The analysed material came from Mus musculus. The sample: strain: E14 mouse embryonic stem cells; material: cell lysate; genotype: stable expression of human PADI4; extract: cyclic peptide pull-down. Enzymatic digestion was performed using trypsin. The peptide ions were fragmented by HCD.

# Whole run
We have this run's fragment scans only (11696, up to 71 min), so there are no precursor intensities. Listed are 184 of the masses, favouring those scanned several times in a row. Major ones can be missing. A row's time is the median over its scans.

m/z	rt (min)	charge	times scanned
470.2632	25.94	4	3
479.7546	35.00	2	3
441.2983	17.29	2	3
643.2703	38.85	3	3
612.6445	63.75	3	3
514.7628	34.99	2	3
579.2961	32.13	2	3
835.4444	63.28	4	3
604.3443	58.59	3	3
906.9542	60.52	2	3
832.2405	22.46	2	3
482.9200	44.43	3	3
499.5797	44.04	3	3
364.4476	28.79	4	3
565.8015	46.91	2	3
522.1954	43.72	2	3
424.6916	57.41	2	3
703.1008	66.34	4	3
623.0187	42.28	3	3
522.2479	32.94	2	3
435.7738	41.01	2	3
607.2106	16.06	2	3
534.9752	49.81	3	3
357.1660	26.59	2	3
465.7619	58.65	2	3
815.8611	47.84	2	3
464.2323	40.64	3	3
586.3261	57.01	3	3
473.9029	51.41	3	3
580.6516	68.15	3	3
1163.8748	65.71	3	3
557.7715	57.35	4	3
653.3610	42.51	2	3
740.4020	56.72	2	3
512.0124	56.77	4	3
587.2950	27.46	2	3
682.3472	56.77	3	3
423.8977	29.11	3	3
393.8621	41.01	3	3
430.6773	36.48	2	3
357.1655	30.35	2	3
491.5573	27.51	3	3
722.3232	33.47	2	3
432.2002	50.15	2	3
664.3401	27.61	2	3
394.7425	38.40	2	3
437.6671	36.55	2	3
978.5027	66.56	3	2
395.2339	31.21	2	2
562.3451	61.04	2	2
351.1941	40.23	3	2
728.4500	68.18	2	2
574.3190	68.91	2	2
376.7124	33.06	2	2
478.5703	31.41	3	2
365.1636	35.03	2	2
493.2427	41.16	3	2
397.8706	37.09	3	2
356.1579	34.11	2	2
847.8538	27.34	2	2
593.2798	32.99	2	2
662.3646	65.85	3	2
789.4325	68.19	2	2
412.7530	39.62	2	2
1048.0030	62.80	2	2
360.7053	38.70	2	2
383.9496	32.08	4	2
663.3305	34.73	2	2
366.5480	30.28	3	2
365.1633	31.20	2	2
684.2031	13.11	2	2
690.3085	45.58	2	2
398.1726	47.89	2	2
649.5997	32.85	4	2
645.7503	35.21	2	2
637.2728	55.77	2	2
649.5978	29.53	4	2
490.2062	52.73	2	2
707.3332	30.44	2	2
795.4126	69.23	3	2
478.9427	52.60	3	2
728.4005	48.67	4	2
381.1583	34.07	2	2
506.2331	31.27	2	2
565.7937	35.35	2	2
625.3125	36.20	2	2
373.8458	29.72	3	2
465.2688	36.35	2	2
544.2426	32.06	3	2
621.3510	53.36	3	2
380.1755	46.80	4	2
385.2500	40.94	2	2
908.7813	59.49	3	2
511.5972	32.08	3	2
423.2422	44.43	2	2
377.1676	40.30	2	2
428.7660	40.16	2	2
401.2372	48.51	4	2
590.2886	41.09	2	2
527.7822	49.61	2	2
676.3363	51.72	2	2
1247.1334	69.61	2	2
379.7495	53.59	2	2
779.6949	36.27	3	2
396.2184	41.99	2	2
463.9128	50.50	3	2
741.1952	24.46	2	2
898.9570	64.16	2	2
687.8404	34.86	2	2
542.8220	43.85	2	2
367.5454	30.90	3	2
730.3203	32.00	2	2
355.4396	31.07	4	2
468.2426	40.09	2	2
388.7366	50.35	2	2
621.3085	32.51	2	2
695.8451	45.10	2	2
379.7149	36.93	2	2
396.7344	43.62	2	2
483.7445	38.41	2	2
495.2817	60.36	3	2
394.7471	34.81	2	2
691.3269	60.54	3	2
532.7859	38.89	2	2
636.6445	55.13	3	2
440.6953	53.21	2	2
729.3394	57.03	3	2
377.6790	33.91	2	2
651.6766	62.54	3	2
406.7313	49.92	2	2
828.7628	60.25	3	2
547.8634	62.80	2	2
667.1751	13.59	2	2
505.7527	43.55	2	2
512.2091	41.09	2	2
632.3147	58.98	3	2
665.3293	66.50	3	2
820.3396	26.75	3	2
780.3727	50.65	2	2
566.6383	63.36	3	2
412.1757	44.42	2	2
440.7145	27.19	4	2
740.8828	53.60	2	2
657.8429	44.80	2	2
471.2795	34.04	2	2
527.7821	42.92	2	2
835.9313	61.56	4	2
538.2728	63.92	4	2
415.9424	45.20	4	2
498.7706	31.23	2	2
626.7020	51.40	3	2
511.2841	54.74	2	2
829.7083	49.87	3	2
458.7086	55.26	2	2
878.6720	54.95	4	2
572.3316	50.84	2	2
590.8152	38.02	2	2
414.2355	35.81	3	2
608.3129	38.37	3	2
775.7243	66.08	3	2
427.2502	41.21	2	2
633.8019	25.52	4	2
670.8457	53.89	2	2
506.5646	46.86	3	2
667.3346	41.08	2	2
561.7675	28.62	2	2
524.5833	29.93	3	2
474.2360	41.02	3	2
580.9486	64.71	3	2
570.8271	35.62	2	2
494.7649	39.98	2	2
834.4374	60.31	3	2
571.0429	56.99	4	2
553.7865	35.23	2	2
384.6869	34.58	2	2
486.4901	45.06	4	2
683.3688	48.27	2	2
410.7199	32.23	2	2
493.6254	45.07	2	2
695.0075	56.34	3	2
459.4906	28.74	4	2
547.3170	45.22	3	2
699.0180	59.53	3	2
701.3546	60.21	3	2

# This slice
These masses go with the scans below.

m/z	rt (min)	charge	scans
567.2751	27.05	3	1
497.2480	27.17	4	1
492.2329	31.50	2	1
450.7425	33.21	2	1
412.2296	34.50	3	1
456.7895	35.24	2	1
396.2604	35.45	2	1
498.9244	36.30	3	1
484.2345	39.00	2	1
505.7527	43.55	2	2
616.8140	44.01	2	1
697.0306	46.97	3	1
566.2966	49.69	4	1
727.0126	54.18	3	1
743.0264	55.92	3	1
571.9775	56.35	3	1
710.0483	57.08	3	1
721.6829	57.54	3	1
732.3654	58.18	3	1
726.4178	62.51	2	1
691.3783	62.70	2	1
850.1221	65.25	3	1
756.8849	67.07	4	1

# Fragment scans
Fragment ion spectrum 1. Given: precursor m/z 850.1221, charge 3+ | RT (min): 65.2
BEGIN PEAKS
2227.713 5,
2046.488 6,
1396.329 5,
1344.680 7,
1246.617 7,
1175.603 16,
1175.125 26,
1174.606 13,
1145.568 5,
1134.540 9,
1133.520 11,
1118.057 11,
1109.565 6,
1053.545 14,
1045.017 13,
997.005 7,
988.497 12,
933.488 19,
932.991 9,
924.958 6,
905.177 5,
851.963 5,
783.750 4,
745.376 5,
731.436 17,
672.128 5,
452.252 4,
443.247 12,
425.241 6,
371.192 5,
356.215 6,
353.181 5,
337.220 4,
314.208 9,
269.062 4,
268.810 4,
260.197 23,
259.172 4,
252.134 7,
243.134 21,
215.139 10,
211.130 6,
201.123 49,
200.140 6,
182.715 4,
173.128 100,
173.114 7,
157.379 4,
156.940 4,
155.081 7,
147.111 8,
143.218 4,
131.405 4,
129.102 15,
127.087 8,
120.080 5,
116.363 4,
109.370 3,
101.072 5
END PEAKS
Putative peptide: TVLELQYVLDKLGDDDVRTDLK
Probability: 99%
Peak assignments:
a(2): 173.13
b(2): 201.12
y(2): 260.20
int LE: 243.13
y(16)++ isotope: 933.49
y(6): 731.44
y(1)-H2O: 129.10
y(18)++: 1053.55
y(18)-NH3++: 1045.02
y(20)++: 1174.61
y(17)-NH3++: 988.50
b(4): 443.25
y(19)++: 1118.06
y(10): 1133.52
int LE-CO: 215.14
y(16)++: 932.99
b(3): 314.21
y(1): 147.11
y(11): 1246.62
y(17)++: 997.01
y(19)-NH3++: 1109.57
int LEL: 356.22
b(4)-H2O: 425.24
b(15)++: 851.96
int ELQ-H2O: 353.18
Imm-Q: 101.07
int ELQ: 371.19
y(13)++: 745.38

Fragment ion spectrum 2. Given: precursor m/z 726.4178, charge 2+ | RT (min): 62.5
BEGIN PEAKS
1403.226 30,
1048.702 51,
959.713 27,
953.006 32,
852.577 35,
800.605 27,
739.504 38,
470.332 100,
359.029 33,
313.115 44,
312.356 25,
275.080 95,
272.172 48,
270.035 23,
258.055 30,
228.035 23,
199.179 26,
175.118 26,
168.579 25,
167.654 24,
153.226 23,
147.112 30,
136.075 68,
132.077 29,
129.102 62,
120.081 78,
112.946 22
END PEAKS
Putative peptide: NC[Carbamidomethyl]EPVIGLVPILK
Probability: 99%
Peak assignments:
y(4): 470.33
b(2): 275.08
y(1)-H2O: 129.10
y(10): 1048.70
y(7): 739.50
y(8): 852.58
b(2)-NH3: 258.06
y(1): 147.11

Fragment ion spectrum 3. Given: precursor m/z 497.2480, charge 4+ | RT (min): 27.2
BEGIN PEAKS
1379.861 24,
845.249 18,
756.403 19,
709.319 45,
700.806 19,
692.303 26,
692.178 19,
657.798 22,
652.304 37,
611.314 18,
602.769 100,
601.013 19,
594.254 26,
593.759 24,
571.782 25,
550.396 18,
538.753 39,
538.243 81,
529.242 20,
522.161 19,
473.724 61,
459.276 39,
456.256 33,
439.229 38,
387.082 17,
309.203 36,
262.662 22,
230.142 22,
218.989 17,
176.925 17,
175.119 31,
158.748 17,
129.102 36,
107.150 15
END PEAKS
Putative peptide: KVNNLNVEENNSGDQRR
Probability: 99%
Peak assignments:
y(10)++: 602.77
y(9)++: 538.24
y(8)++: 473.72
y(12)++: 709.32
y(3): 459.28
b(4)-NH3: 439.23
y(11)++: 652.30
b(4): 456.26
y(1): 175.12
y(10)-NH3++: 594.25
y(10)-H2O++: 593.76
y(3)++: 230.14
y(9)-H2O++: 529.24
y(12)-NH3++: 700.81

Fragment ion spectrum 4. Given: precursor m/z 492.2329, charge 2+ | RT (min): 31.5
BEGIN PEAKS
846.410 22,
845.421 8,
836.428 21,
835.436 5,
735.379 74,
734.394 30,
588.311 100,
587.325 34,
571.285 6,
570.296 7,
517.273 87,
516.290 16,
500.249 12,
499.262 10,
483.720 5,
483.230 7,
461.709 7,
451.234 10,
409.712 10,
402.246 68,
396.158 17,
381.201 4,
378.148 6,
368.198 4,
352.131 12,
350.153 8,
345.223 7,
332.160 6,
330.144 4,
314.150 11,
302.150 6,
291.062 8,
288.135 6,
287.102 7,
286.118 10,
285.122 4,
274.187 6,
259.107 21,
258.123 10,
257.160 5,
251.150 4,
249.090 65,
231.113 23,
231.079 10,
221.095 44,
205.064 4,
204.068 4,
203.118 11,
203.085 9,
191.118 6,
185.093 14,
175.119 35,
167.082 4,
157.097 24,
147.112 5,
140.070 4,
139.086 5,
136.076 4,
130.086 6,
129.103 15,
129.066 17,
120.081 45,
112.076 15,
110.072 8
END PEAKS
Putative peptide: M[Oxidation]TC[Carbamidomethyl]RLMR
Probability: 80%
Peak assignments:
y(5): 735.38
b(2): 249.09
a(2): 221.10
y(1): 175.12
y(6): 836.43
b(2)-CH4SO: 185.09
b(2)-H2O: 231.08
y(6)-H2O++: 409.71
prec-H2O++: 483.23
prec-NH3++: 483.72
y(5)++: 368.20

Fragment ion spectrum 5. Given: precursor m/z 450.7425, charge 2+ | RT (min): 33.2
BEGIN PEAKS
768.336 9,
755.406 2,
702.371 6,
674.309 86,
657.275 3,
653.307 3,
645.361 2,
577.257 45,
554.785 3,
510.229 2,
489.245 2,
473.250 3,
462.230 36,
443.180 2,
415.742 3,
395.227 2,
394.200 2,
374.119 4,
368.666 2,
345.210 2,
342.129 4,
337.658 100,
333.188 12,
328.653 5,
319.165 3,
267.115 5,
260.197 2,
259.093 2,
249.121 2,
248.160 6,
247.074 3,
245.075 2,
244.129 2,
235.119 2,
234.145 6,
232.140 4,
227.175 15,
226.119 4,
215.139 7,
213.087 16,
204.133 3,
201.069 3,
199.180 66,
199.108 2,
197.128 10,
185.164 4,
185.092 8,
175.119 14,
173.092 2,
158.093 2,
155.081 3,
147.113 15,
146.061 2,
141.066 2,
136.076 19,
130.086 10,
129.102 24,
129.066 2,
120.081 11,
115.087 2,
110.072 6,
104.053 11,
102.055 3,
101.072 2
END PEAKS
Putative peptide: LLPDETGR
Probability: 99%
Peak assignments:
y(6)++: 337.66
y(6): 674.31
a(2): 199.18
y(5): 577.26
y(4): 462.23
int PD: 213.09
b(2): 227.18
y(1): 175.12
y(3): 333.19
int PD-CO: 185.09
y(6)-H2O++: 328.65
y(2): 232.14
int PDE: 342.13
Imm-E: 102.06
y(1)-NH3: 158.09
y(7)++: 394.20
int PDET: 443.18
int DE: 245.08

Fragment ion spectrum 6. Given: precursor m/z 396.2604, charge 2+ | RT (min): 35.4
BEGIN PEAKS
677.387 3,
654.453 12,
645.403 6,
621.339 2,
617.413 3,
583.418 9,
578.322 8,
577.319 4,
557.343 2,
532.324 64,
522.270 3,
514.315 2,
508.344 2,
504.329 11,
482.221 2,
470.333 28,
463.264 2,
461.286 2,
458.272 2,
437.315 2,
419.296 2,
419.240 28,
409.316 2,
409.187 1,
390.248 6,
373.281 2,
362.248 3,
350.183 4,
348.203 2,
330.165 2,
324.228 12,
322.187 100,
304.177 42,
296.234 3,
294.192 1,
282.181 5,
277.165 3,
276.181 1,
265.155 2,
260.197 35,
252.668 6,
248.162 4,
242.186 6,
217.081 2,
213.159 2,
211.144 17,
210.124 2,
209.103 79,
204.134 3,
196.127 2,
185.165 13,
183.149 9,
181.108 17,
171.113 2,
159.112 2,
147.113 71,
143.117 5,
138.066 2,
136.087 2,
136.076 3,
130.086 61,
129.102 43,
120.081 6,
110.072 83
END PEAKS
Putative peptide: HAIPIIK
Probability: 99%
Peak assignments:
b(3): 322.19
Imm-H: 110.07
b(2): 209.10
y(1): 147.11
b(5): 532.32
y(1)-NH3: 130.09
y(1)-H2O: 129.10
b(3)-H2O: 304.18
y(2): 260.20
b(4): 419.24
y(4): 470.33
int IP: 211.14
a(2): 181.11
int IPI: 324.23
y(6): 654.45
a(5): 504.33
int IP-CO: 183.15
y(5): 583.42
b(6): 645.40
y(2)-H2O: 242.19
int AIP: 282.18
a(6): 617.41
b(5)-H2O: 514.32
b(4)++: 210.12
y(3): 373.28
int IPII: 437.32
a(3): 294.19

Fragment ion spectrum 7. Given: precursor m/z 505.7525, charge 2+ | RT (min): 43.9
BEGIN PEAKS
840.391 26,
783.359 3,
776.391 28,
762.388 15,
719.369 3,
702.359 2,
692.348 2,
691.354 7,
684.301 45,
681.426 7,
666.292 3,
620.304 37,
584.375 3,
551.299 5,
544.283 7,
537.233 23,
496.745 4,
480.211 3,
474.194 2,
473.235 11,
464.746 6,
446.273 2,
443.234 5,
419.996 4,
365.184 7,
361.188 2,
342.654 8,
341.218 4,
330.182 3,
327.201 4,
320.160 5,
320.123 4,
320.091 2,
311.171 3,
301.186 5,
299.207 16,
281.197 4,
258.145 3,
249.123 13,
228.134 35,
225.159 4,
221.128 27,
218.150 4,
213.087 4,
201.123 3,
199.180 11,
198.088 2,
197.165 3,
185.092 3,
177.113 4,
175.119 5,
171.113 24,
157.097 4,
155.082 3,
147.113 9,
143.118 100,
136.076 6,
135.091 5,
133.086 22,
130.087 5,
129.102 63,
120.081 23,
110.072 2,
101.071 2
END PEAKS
Putative peptide: GIGVFGDM[Oxidation]AK
Probability: 99%
Peak assignments:
a(2): 143.12
y(1)-H2O: 129.10
y(6): 684.30
y(6)-CH4SO: 620.30
b(3): 228.13
y(8)-CH4SO: 776.39
y(8): 840.39
b(2): 171.11
Imm-F: 120.08
y(5): 537.23
a(4): 299.21
y(5)-CH4SO: 473.24
y(1): 147.11
y(6)++: 342.65
y(3): 365.18
y(1)-NH3: 130.09
y(3)-CH4SO: 301.19
int FGD: 320.12
prec-H2O++: 496.75
b(4): 327.20
int GV: 157.10
y(2): 218.15
y(7)-CH4SO: 719.37
y(4): 480.21
y(2)-NH3: 201.12
y(6)-H2O: 666.29
int GVFG: 361.19
int GDM[Oxidation]: 320.09

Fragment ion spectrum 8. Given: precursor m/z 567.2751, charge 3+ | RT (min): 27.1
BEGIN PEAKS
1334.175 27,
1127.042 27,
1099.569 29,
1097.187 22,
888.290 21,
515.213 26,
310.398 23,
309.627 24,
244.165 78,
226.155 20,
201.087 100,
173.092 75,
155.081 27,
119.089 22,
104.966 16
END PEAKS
Putative peptide: AEAEAEPKTEAEAEPK
Probability: 60%
Peak assignments:
b(2): 201.09
y(2): 244.17
a(2): 173.09
y(10): 1099.57
y(2)-H2O: 226.16

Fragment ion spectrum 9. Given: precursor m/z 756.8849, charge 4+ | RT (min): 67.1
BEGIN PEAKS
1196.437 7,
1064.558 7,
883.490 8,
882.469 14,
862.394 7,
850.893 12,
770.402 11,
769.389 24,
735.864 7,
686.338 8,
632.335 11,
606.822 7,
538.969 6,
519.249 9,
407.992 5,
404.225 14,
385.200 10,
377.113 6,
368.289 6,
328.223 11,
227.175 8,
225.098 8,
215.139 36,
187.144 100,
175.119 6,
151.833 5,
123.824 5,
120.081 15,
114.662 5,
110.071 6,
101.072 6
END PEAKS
Putative peptide: TLLIVSHDQGFLDDVC[Carbamidomethyl]TDIIHLDTQR
Probability: 90%
Peak assignments:
a(2): 187.14
b(2): 215.14
y(6): 769.39
Imm-F: 120.08
y(3): 404.23
y(7): 882.47
y(14)++: 850.89
y(5): 632.34
b(3): 328.22
y(6)++: 385.20
y(4): 519.25
int LL: 227.18
y(11)++: 686.34
int SH: 225.10
y(12)++: 735.86
b(10): 1064.56
Imm-Q: 101.07
int C[Carbamidomethyl]TD: 377.11
y(1): 175.12
Imm-H: 110.07

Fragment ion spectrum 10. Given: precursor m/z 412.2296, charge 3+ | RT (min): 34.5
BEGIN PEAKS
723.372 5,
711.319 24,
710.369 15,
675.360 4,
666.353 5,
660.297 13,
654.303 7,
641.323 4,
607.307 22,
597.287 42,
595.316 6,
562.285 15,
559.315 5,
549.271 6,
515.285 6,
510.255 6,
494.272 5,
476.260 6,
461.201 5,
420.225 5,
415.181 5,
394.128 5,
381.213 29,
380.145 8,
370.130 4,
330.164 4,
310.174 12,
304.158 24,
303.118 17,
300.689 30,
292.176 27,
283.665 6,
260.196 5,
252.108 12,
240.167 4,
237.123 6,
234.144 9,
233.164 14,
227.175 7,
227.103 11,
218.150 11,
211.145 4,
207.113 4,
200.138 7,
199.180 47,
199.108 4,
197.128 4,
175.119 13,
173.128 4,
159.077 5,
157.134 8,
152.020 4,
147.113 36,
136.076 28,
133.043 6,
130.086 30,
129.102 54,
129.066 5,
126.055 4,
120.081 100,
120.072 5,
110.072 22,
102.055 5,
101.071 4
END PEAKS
Putative peptide: KKEEIPEFSK
Probability: 90%
Peak assignments:
Imm-F: 120.08
b(2)++: 129.10
y(1): 147.11
y(1)-NH3: 130.09
y(3): 381.21
y(5)++: 304.16
y(5): 607.31
y(2): 234.14
y(4): 510.26
b(4): 515.29
int PEFS: 461.20
Imm-E: 102.06
b(2)-NH3: 240.17

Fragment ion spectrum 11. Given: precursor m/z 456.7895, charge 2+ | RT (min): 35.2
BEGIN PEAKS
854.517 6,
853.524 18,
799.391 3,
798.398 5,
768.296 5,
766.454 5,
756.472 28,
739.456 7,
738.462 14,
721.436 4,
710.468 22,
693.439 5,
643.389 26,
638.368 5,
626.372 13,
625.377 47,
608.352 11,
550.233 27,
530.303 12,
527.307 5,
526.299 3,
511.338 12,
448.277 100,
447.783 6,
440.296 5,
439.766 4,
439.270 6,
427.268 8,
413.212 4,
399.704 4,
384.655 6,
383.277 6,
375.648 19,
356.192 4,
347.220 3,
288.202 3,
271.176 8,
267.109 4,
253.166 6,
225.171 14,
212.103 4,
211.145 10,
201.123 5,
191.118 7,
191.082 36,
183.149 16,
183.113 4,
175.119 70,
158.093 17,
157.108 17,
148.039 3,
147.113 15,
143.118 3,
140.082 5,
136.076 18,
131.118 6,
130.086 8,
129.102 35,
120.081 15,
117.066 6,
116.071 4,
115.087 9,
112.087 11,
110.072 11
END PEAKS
Putative peptide: RLLGANIR
Probability: 99%
Peak assignments:
prec-NH3++: 448.28
y(1): 175.12
b(6): 625.38
y(7): 756.47
y(6): 643.39
a(7): 710.47
y(1)-NH3: 158.09
y(1)-H2O: 157.11
b(7): 738.46
y(5): 530.30
b(5): 511.34
b(6)-NH3: 608.35
Imm-R-NH3: 112.09
y(2)-NH3: 271.18
prec-H2O++: 447.78
b(2)-NH3: 253.17
b(3): 383.28
b(4): 440.30
int LGAN: 356.19
b(7)-NH3: 721.44
y(2): 288.20

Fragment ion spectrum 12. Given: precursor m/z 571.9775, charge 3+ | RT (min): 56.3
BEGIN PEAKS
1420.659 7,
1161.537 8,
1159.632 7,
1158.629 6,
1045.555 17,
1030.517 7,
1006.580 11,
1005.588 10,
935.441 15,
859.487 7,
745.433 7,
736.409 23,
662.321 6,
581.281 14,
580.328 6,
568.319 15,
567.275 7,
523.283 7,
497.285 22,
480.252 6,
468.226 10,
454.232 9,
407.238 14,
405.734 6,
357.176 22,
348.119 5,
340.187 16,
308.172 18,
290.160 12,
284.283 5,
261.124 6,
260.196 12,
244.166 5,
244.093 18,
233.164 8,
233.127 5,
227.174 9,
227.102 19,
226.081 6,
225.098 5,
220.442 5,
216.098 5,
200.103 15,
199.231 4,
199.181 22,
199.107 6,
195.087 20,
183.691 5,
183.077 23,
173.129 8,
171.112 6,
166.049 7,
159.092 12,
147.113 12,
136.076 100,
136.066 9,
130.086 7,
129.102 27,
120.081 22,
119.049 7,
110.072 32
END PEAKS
Putative peptide: AQNELIWNIKDELK
Probability: 99%
Peak assignments:
y(1)-H2O: 129.10
b(2)-NH3: 183.08
y(5)-NH3++: 308.17
y(8): 1045.56
b(2): 200.10
y(2): 260.20
Imm-W: 159.09
y(1): 147.11
y(1)-NH3: 130.09
y(9) isotope: 1159.63
y(7): 859.49
y(6): 745.43
y(8)++: 523.28
y(9): 1158.63

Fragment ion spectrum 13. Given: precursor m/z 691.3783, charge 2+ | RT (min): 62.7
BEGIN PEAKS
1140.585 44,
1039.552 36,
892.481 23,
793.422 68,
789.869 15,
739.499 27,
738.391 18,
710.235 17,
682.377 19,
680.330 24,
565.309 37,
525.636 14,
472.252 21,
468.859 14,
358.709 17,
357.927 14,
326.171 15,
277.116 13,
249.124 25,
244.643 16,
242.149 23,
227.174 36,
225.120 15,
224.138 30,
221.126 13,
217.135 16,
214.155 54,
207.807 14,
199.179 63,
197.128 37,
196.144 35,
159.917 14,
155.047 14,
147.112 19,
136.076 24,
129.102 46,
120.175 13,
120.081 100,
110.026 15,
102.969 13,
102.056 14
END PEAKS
Putative peptide: QLTFVLDYINR
Probability: 99%
Peak assignments:
Imm-F: 120.08
y(6): 793.42
a(2): 214.16
y(9): 1140.59
y(4): 565.31
y(8): 1039.55
b(2)-H2O: 224.14
int TF: 249.12
y(5): 680.33
Imm-Y: 136.08
b(2): 242.15
y(7): 892.48
b(4)-H2O: 472.25
prec-H2O++: 682.38
b(3)-NH3: 326.17
b(2)-NH3: 225.12
int TF-CO: 221.13

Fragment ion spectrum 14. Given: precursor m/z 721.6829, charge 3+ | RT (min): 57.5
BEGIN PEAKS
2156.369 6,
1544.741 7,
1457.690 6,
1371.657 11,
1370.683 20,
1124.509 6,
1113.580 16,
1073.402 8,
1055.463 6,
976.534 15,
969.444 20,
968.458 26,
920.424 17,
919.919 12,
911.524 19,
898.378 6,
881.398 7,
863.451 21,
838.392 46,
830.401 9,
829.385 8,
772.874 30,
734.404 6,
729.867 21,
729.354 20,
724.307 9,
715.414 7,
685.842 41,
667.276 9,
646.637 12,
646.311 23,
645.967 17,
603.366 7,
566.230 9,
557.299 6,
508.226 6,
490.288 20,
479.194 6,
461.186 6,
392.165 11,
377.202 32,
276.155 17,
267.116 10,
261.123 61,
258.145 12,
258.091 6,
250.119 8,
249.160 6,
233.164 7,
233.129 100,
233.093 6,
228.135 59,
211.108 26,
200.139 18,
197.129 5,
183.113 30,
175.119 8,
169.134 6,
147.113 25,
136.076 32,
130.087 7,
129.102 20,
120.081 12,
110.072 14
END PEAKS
Putative peptide: INPYMSSPC[Carbamidomethyl]HIEMILTEK
Probability: 99%
Peak assignments:
int PY-CO: 233.13
int PY: 261.12
b(2): 228.14
y(14)++: 838.39
y(11)++: 685.84
Imm-Y: 136.08
y(3): 377.20
y(13)++: 772.87
b(2)-NH3: 211.11
y(16)++: 968.46
y(1): 147.11
y(7): 863.45
y(4): 490.29
y(11): 1370.68
y(12)++: 729.35
y(1)-H2O: 129.10
a(2): 200.14
y(2): 276.16
y(16)+++: 645.97
y(15)++ isotope: 920.42
y(9): 1113.58
y(8): 976.53
Imm-H: 110.07
y(2)-H2O: 258.15
y(15)++: 919.92
int PYM: 392.17
int PYMSS: 566.23
y(14)-H2O++: 829.39
y(13): 1544.74
y(5): 603.37
y(1)-NH3: 130.09
y(6): 734.40
y(9)++: 557.30
int PYMS: 479.19
y(12): 1457.69
int PC[Carbamidomethyl]: 258.09

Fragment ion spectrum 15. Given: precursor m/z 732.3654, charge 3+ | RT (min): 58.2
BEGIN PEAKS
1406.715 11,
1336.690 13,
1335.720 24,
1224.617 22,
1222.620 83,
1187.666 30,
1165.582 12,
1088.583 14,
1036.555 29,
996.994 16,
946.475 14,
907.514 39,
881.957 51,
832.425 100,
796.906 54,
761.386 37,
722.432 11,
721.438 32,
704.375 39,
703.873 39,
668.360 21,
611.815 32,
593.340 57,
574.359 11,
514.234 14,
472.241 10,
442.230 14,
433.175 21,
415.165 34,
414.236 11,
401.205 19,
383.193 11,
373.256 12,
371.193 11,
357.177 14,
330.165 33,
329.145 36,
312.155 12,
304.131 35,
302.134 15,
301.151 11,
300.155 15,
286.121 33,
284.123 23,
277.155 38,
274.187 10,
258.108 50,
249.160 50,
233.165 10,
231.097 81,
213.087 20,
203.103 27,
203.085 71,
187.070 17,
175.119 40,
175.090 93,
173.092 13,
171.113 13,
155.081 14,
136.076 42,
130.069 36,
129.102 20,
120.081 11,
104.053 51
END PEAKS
Putative peptide: MATEVAADALGEEWKGYVVR
Probability: 99%
Peak assignments:
y(15)++: 832.43
a(2): 175.09
y(10): 1222.62
int TE: 231.10
b(2): 203.09
y(5): 593.34
y(14)++: 796.91
y(16)++: 881.96
Imm-M: 104.05
int AAD: 258.11
Imm-Y: 136.08
y(1): 175.12
y(12)++ isotope: 704.38
y(7): 907.51
y(12)++: 703.87
y(13)++: 761.39
int AADA: 329.15
b(3): 304.13
b(4)-H2O: 415.17
int TEV: 330.17
b(3)-H2O: 286.12
y(10)++: 611.82
y(6): 721.44
y(8): 1036.56
int TE-CO: 203.10
int ATE-H2O: 284.12
b(4): 433.18
y(11)++: 668.36
int TE-H2O: 213.09
int ATEV: 401.21
int AD: 187.07
y(18)++: 996.99
int EVA: 300.16
int ATE: 302.13
int AT-H2O: 155.08
y(17)++: 946.48
b(5)-H2O: 514.23
int VAAD: 357.18
int AT: 173.09
int VA: 171.11
y(3): 373.26
int TEV-H2O: 312.16
int EVAA: 371.19
y(2): 274.19

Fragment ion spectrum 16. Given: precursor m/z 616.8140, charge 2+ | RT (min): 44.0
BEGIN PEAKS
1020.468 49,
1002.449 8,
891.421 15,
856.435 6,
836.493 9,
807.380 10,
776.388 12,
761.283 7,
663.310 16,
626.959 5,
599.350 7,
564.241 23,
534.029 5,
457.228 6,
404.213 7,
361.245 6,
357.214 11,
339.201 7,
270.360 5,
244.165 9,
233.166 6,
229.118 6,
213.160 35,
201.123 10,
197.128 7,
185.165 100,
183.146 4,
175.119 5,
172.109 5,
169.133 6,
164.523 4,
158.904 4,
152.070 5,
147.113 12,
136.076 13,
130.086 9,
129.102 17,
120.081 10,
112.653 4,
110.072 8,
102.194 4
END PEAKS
Putative peptide: LVEDLVC[Carbamidomethyl]AGEK
Probability: 99%
Peak assignments:
a(2): 185.17
y(9): 1020.47
b(2): 213.16
y(5): 564.24
y(1)-H2O: 129.10
y(6): 663.31
y(8): 891.42
y(1): 147.11
y(7): 776.39
int VE-CO: 201.12
y(1)-NH3: 130.09
y(9)-H2O: 1002.45
y(4): 404.21
b(4): 457.23
int VE: 229.12

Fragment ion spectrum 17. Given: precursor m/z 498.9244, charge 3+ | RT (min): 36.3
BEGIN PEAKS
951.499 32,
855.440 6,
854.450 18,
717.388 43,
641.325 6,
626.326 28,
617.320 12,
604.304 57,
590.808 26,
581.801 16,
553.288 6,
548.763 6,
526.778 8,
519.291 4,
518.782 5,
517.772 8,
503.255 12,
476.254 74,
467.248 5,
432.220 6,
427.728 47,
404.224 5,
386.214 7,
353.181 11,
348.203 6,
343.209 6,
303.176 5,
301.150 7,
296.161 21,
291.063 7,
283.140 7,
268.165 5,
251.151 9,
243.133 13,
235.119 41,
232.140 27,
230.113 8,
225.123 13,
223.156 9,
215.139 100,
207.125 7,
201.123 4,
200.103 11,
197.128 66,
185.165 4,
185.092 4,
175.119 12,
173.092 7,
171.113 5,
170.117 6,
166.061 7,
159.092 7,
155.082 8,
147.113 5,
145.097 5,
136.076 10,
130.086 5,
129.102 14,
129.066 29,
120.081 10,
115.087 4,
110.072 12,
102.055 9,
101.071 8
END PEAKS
Putative peptide: EIAGATPHITAAEGR isolated at M+1
Probability: 90%
Peak assignments:
a(2): 215.14
y(9)++: 476.25
y(6): 604.30
y(8)++: 427.73
y(7): 717.39
int PH: 235.12
y(9): 951.50
int AG: 129.07
y(13)++: 626.33
y(2): 232.14
y(12)++: 590.81
b(3)-H2O: 296.16
y(8): 854.45
y(12)-H2O++: 581.80
b(2): 243.13
b(2)-H2O: 225.12
y(5): 503.26
y(13)-H2O++: 617.32
Imm-H: 110.07
y(1): 175.12
int AGA: 200.10
b(4)-H2O: 353.18
int HI-CO: 223.16
int HI: 251.15
a(1): 102.06
y(10)-H2O++: 517.77
int AT-H2O: 155.08
int GAT: 230.11
y(10)++: 526.78
int AG-CO: 101.07
int PH-CO: 207.13
int AGAT: 301.15
int AT: 173.09
y(4): 432.22
int PHI: 348.20
y(11)-H2O++: 553.29
int AT-CO: 145.10
y(9)-H2O++: 467.25

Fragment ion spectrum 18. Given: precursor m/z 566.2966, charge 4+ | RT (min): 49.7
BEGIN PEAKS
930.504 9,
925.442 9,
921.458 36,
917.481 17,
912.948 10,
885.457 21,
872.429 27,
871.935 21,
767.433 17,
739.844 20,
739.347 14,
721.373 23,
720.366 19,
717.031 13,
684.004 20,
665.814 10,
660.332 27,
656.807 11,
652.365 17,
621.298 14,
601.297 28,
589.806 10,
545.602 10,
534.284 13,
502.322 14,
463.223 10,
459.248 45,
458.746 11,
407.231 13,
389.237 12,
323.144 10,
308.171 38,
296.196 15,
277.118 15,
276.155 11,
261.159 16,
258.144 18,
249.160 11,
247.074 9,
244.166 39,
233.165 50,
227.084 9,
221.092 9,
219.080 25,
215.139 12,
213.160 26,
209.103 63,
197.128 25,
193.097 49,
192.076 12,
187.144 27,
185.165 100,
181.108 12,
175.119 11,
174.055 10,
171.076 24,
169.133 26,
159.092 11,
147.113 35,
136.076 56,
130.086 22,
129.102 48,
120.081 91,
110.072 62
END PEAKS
Putative peptide: LVAHVSW[Dioxidation]ELQHYHQLLEK
Probability: 80%
Peak assignments:
a(2): 185.17
Imm-H: 110.07
Imm-Y: 136.08
y(1)-H2O: 129.10
int VAH: 308.17
y(14)++: 921.46
y(1): 147.11
y(15)+++: 660.33
b(14)-NH3++: 872.43
b(2): 213.16
y(1)-NH3: 130.09
y(13)++: 871.94
y(16)+++: 684.00
b(12)-NH3++: 739.84
y(2)-H2O: 258.14
y(6): 767.43
y(4): 502.32
b(9)++: 534.28
y(17)+++: 717.03
y(3): 389.24
Imm-W: 159.09
y(2): 276.16
y(14)-NH3++: 912.95
b(10)-NH3++: 589.81
y(7): 930.50

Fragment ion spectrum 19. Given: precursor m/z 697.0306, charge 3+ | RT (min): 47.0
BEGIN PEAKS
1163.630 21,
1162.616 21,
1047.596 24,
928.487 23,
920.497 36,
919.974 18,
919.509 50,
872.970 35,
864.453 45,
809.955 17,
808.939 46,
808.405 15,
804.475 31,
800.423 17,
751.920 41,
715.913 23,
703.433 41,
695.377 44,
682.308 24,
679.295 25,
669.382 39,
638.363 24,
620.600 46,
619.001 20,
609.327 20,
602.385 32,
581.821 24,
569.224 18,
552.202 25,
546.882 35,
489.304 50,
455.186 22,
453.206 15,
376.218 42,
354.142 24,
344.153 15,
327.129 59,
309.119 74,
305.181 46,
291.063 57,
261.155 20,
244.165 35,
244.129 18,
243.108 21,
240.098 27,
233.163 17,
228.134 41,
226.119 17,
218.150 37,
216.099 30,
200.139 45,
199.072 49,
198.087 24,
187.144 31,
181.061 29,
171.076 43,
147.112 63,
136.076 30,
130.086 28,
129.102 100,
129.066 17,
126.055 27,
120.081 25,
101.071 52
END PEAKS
Putative peptide: ESQQNLNIDKDTTLLASAK
Probability: 99%
Peak assignments:
y(1)-H2O: 129.10
y(1): 147.11
b(3)-H2O: 327.13
Imm-Q: 101.07
y(9): 919.51
y(5): 489.30
b(2)-H2O: 199.07
y(3): 305.18
y(15)++: 808.94
y(2)-H2O: 200.14
y(16)-NH3++: 864.45
y(13)++: 695.38
y(4): 376.22
y(14)++: 751.92
int NL: 228.13
y(7): 703.43
y(2): 218.15
y(16)++: 872.97
y(6): 602.39
y(8): 804.48
int SQ: 216.10
y(1)-NH3: 130.09
y(11)++: 581.82
int SQ-H2O: 198.09
y(12)++: 638.36
y(10): 1047.60
b(6)-H2O: 682.31
y(17)-NH3++: 928.49
b(4)-H2O: 455.19
y(11) isotope: 1163.63
int QN: 243.11
y(11): 1162.62
int DK: 244.13
b(5)-H2O: 569.22
y(15)-NH3++: 800.42
int SQQ: 344.15

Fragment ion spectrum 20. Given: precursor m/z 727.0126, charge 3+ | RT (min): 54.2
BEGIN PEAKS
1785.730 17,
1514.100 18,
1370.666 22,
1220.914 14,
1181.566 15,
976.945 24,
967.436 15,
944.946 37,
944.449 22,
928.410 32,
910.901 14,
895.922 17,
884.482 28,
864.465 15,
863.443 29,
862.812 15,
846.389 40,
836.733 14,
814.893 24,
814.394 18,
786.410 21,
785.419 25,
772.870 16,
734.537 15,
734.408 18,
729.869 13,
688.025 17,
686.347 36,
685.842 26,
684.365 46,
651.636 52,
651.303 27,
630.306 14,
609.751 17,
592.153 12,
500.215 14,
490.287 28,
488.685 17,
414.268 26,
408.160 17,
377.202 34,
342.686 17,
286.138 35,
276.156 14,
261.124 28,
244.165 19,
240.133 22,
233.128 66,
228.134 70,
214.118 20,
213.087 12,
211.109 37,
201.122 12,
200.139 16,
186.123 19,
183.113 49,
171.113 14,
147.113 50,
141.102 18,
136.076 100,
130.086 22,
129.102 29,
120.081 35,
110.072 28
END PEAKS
Relative to scan 14, the neutral mass is about 15.99 Da heavier. The peaks in common include scan 14's y(2), y(3), y(4), y(6), y(7), y(11), y(11)++ and y(13)++. Moved by the same mass, divided by the ion's charge: scan 14's y(14)++ to 846.39, y(16)+++ to 651.30.
Putative peptide: INPYM[Oxidation]SSPC[Carbamidomethyl]HIEMILTEK
Probability: 99%
Peak assignments:
Imm-Y: 136.08
b(2): 228.13
y(16)+++ isotope: 651.64
y(1): 147.11
y(14)++: 846.39
b(2)-NH3: 211.11
y(11)++ isotope: 686.35
y(3): 377.20
y(1)-H2O: 129.10
y(7): 863.44
y(4): 490.29
Imm-H: 110.07
y(16)+++: 651.30
y(11)++: 685.84
y(14)-CH4SO++ isotope: 814.89
y(11): 1370.67
y(1)-NH3: 130.09
y(6): 734.41
y(14)-CH4SO++: 814.39
int PYM[Oxidation]: 408.16
y(13)++: 772.87
a(2): 200.14
y(16)-H2O++: 967.44
y(2): 276.16

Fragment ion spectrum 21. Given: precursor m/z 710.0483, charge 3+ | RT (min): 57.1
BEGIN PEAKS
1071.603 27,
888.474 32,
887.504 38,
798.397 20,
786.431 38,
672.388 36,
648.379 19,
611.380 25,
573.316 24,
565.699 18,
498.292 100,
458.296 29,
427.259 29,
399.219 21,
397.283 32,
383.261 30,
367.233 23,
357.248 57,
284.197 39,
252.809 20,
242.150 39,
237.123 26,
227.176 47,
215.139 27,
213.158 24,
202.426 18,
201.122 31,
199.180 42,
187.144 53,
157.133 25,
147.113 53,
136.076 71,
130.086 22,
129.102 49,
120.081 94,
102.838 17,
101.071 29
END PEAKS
Putative peptide: ILQEAQNLM[Oxidation]ALTNVDTPLK
Probability: 90%
Peak assignments:
y(3): 357.25
y(1): 147.11
y(1)-H2O: 129.10
b(2): 227.18
a(2): 199.18
y(7): 786.43
y(6): 672.39
y(4): 458.30
Imm-Q: 101.07
y(10): 1071.60
y(5): 573.32
y(1)-NH3: 130.09

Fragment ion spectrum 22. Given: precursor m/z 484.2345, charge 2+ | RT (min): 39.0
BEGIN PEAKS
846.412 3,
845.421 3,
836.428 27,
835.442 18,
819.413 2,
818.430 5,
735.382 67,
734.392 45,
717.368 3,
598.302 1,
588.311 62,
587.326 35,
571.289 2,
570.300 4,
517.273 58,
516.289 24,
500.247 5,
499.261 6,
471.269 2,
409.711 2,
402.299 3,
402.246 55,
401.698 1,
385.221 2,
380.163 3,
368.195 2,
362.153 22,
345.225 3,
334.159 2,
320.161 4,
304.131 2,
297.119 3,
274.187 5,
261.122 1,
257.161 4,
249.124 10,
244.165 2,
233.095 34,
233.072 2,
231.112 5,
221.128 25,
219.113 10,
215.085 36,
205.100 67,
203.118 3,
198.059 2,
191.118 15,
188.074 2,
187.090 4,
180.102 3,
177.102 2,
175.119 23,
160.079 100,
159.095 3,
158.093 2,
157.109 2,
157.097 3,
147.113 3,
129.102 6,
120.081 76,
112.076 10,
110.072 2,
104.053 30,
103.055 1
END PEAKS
Putative peptide: MTC[Carbamidomethyl]RLMR
Probability: 65%
Peak assignments:
y(5): 735.38
a(2): 205.10
b(2)-H2O: 215.09
b(2): 233.10
Imm-M: 104.05
y(6): 836.43
y(1): 175.12
y(6)-H2O: 818.43
y(1)-NH3: 158.09
y(6)-NH3: 819.41
y(5)++: 368.20
y(6)-H2O++: 409.71
y(1)-H2O: 157.11

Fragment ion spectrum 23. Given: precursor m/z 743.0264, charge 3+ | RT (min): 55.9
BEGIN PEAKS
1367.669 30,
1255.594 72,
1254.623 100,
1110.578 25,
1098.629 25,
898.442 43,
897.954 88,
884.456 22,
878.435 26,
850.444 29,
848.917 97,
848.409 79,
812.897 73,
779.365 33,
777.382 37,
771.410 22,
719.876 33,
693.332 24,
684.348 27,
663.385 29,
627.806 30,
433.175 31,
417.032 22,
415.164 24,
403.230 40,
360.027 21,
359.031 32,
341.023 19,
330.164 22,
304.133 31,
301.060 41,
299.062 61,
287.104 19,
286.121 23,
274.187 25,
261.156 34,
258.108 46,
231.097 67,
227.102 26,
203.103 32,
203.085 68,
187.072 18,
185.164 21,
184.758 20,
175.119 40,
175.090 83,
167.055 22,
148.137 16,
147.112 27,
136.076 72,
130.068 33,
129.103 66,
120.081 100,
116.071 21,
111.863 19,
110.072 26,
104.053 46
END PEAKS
Against scan 15, the neutral mass is about 31.98 Da heavier. Recurring here: that scan's b(2), b(3), b(4), y(1) and y(2). Shifted by that mass, divided by the ion's charge: that scan's y(10) to 1254.62, y(10)++ to 627.81, y(11)++ to 684.35, y(12)++ to 719.88, y(13)++ to 777.38.
Putative peptide: MATEVAADALGEEW[Dioxidation]KGYVVR
Probability: 80%
Peak assignments:
y(10): 1254.62
y(15)++ isotope: 848.92
y(16)++: 897.95
a(2): 175.09
y(15)++: 848.41
y(14)++: 812.90
Imm-Y: 136.08
b(2): 203.09
int TE: 231.10
Imm-M: 104.05
int AAD: 258.11
y(1): 175.12
y(13)++: 777.38
y(12)++: 719.88
int TE-CO: 203.10
b(3): 304.13
b(4): 433.18
y(11): 1367.67
y(10)++: 627.81
y(11)++: 684.35
y(2): 274.19
b(4)-H2O: 415.16
b(3)-H2O: 286.12
int TEV: 330.16
int AD: 187.07

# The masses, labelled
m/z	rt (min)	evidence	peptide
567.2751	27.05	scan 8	AEAEAEPKTEAEAEPK (uncertain)
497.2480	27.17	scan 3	KVNNLNVEENNSGDQRR
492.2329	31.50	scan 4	M[Oxidation]TC[Carbamidomethyl]RLMR (uncertain)
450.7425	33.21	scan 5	LLPDETGR
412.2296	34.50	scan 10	KKEEIPEFSK
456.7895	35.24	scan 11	RLLGANIR
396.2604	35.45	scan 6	HAIPIIK
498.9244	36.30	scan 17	EIAGATPHITAAEGR isolated at M+1
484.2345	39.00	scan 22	MTC[Carbamidomethyl]RLMR (uncertain)
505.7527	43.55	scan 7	GIGVFGDM[Oxidation]AK
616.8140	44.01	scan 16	LVEDLVC[Carbamidomethyl]AGEK
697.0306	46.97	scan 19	ESQQNLNIDKDTTLLASAK
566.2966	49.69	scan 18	LVAHVSW[Dioxidation]ELQHYHQLLEK (uncertain)
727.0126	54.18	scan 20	INPYM[Oxidation]SSPC[Carbamidomethyl]HIEMILTEK
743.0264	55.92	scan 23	MATEVAADALGEEW[Dioxidation]KGYVVR (uncertain)
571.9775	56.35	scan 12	AQNELIWNIKDELK
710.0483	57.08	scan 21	ILQEAQNLM[Oxidation]ALTNVDTPLK
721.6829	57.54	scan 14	INPYMSSPC[Carbamidomethyl]HIEMILTEK
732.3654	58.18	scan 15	MATEVAADALGEEWKGYVVR
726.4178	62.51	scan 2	NC[Carbamidomethyl]EPVIGLVPILK
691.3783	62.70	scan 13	QLTFVLDYINR
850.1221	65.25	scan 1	TVLELQYVLDKLGDDDVRTDLK
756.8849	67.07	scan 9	TLLIVSHDQGFLDDVC[Carbamidomethyl]TDIIHLDTQR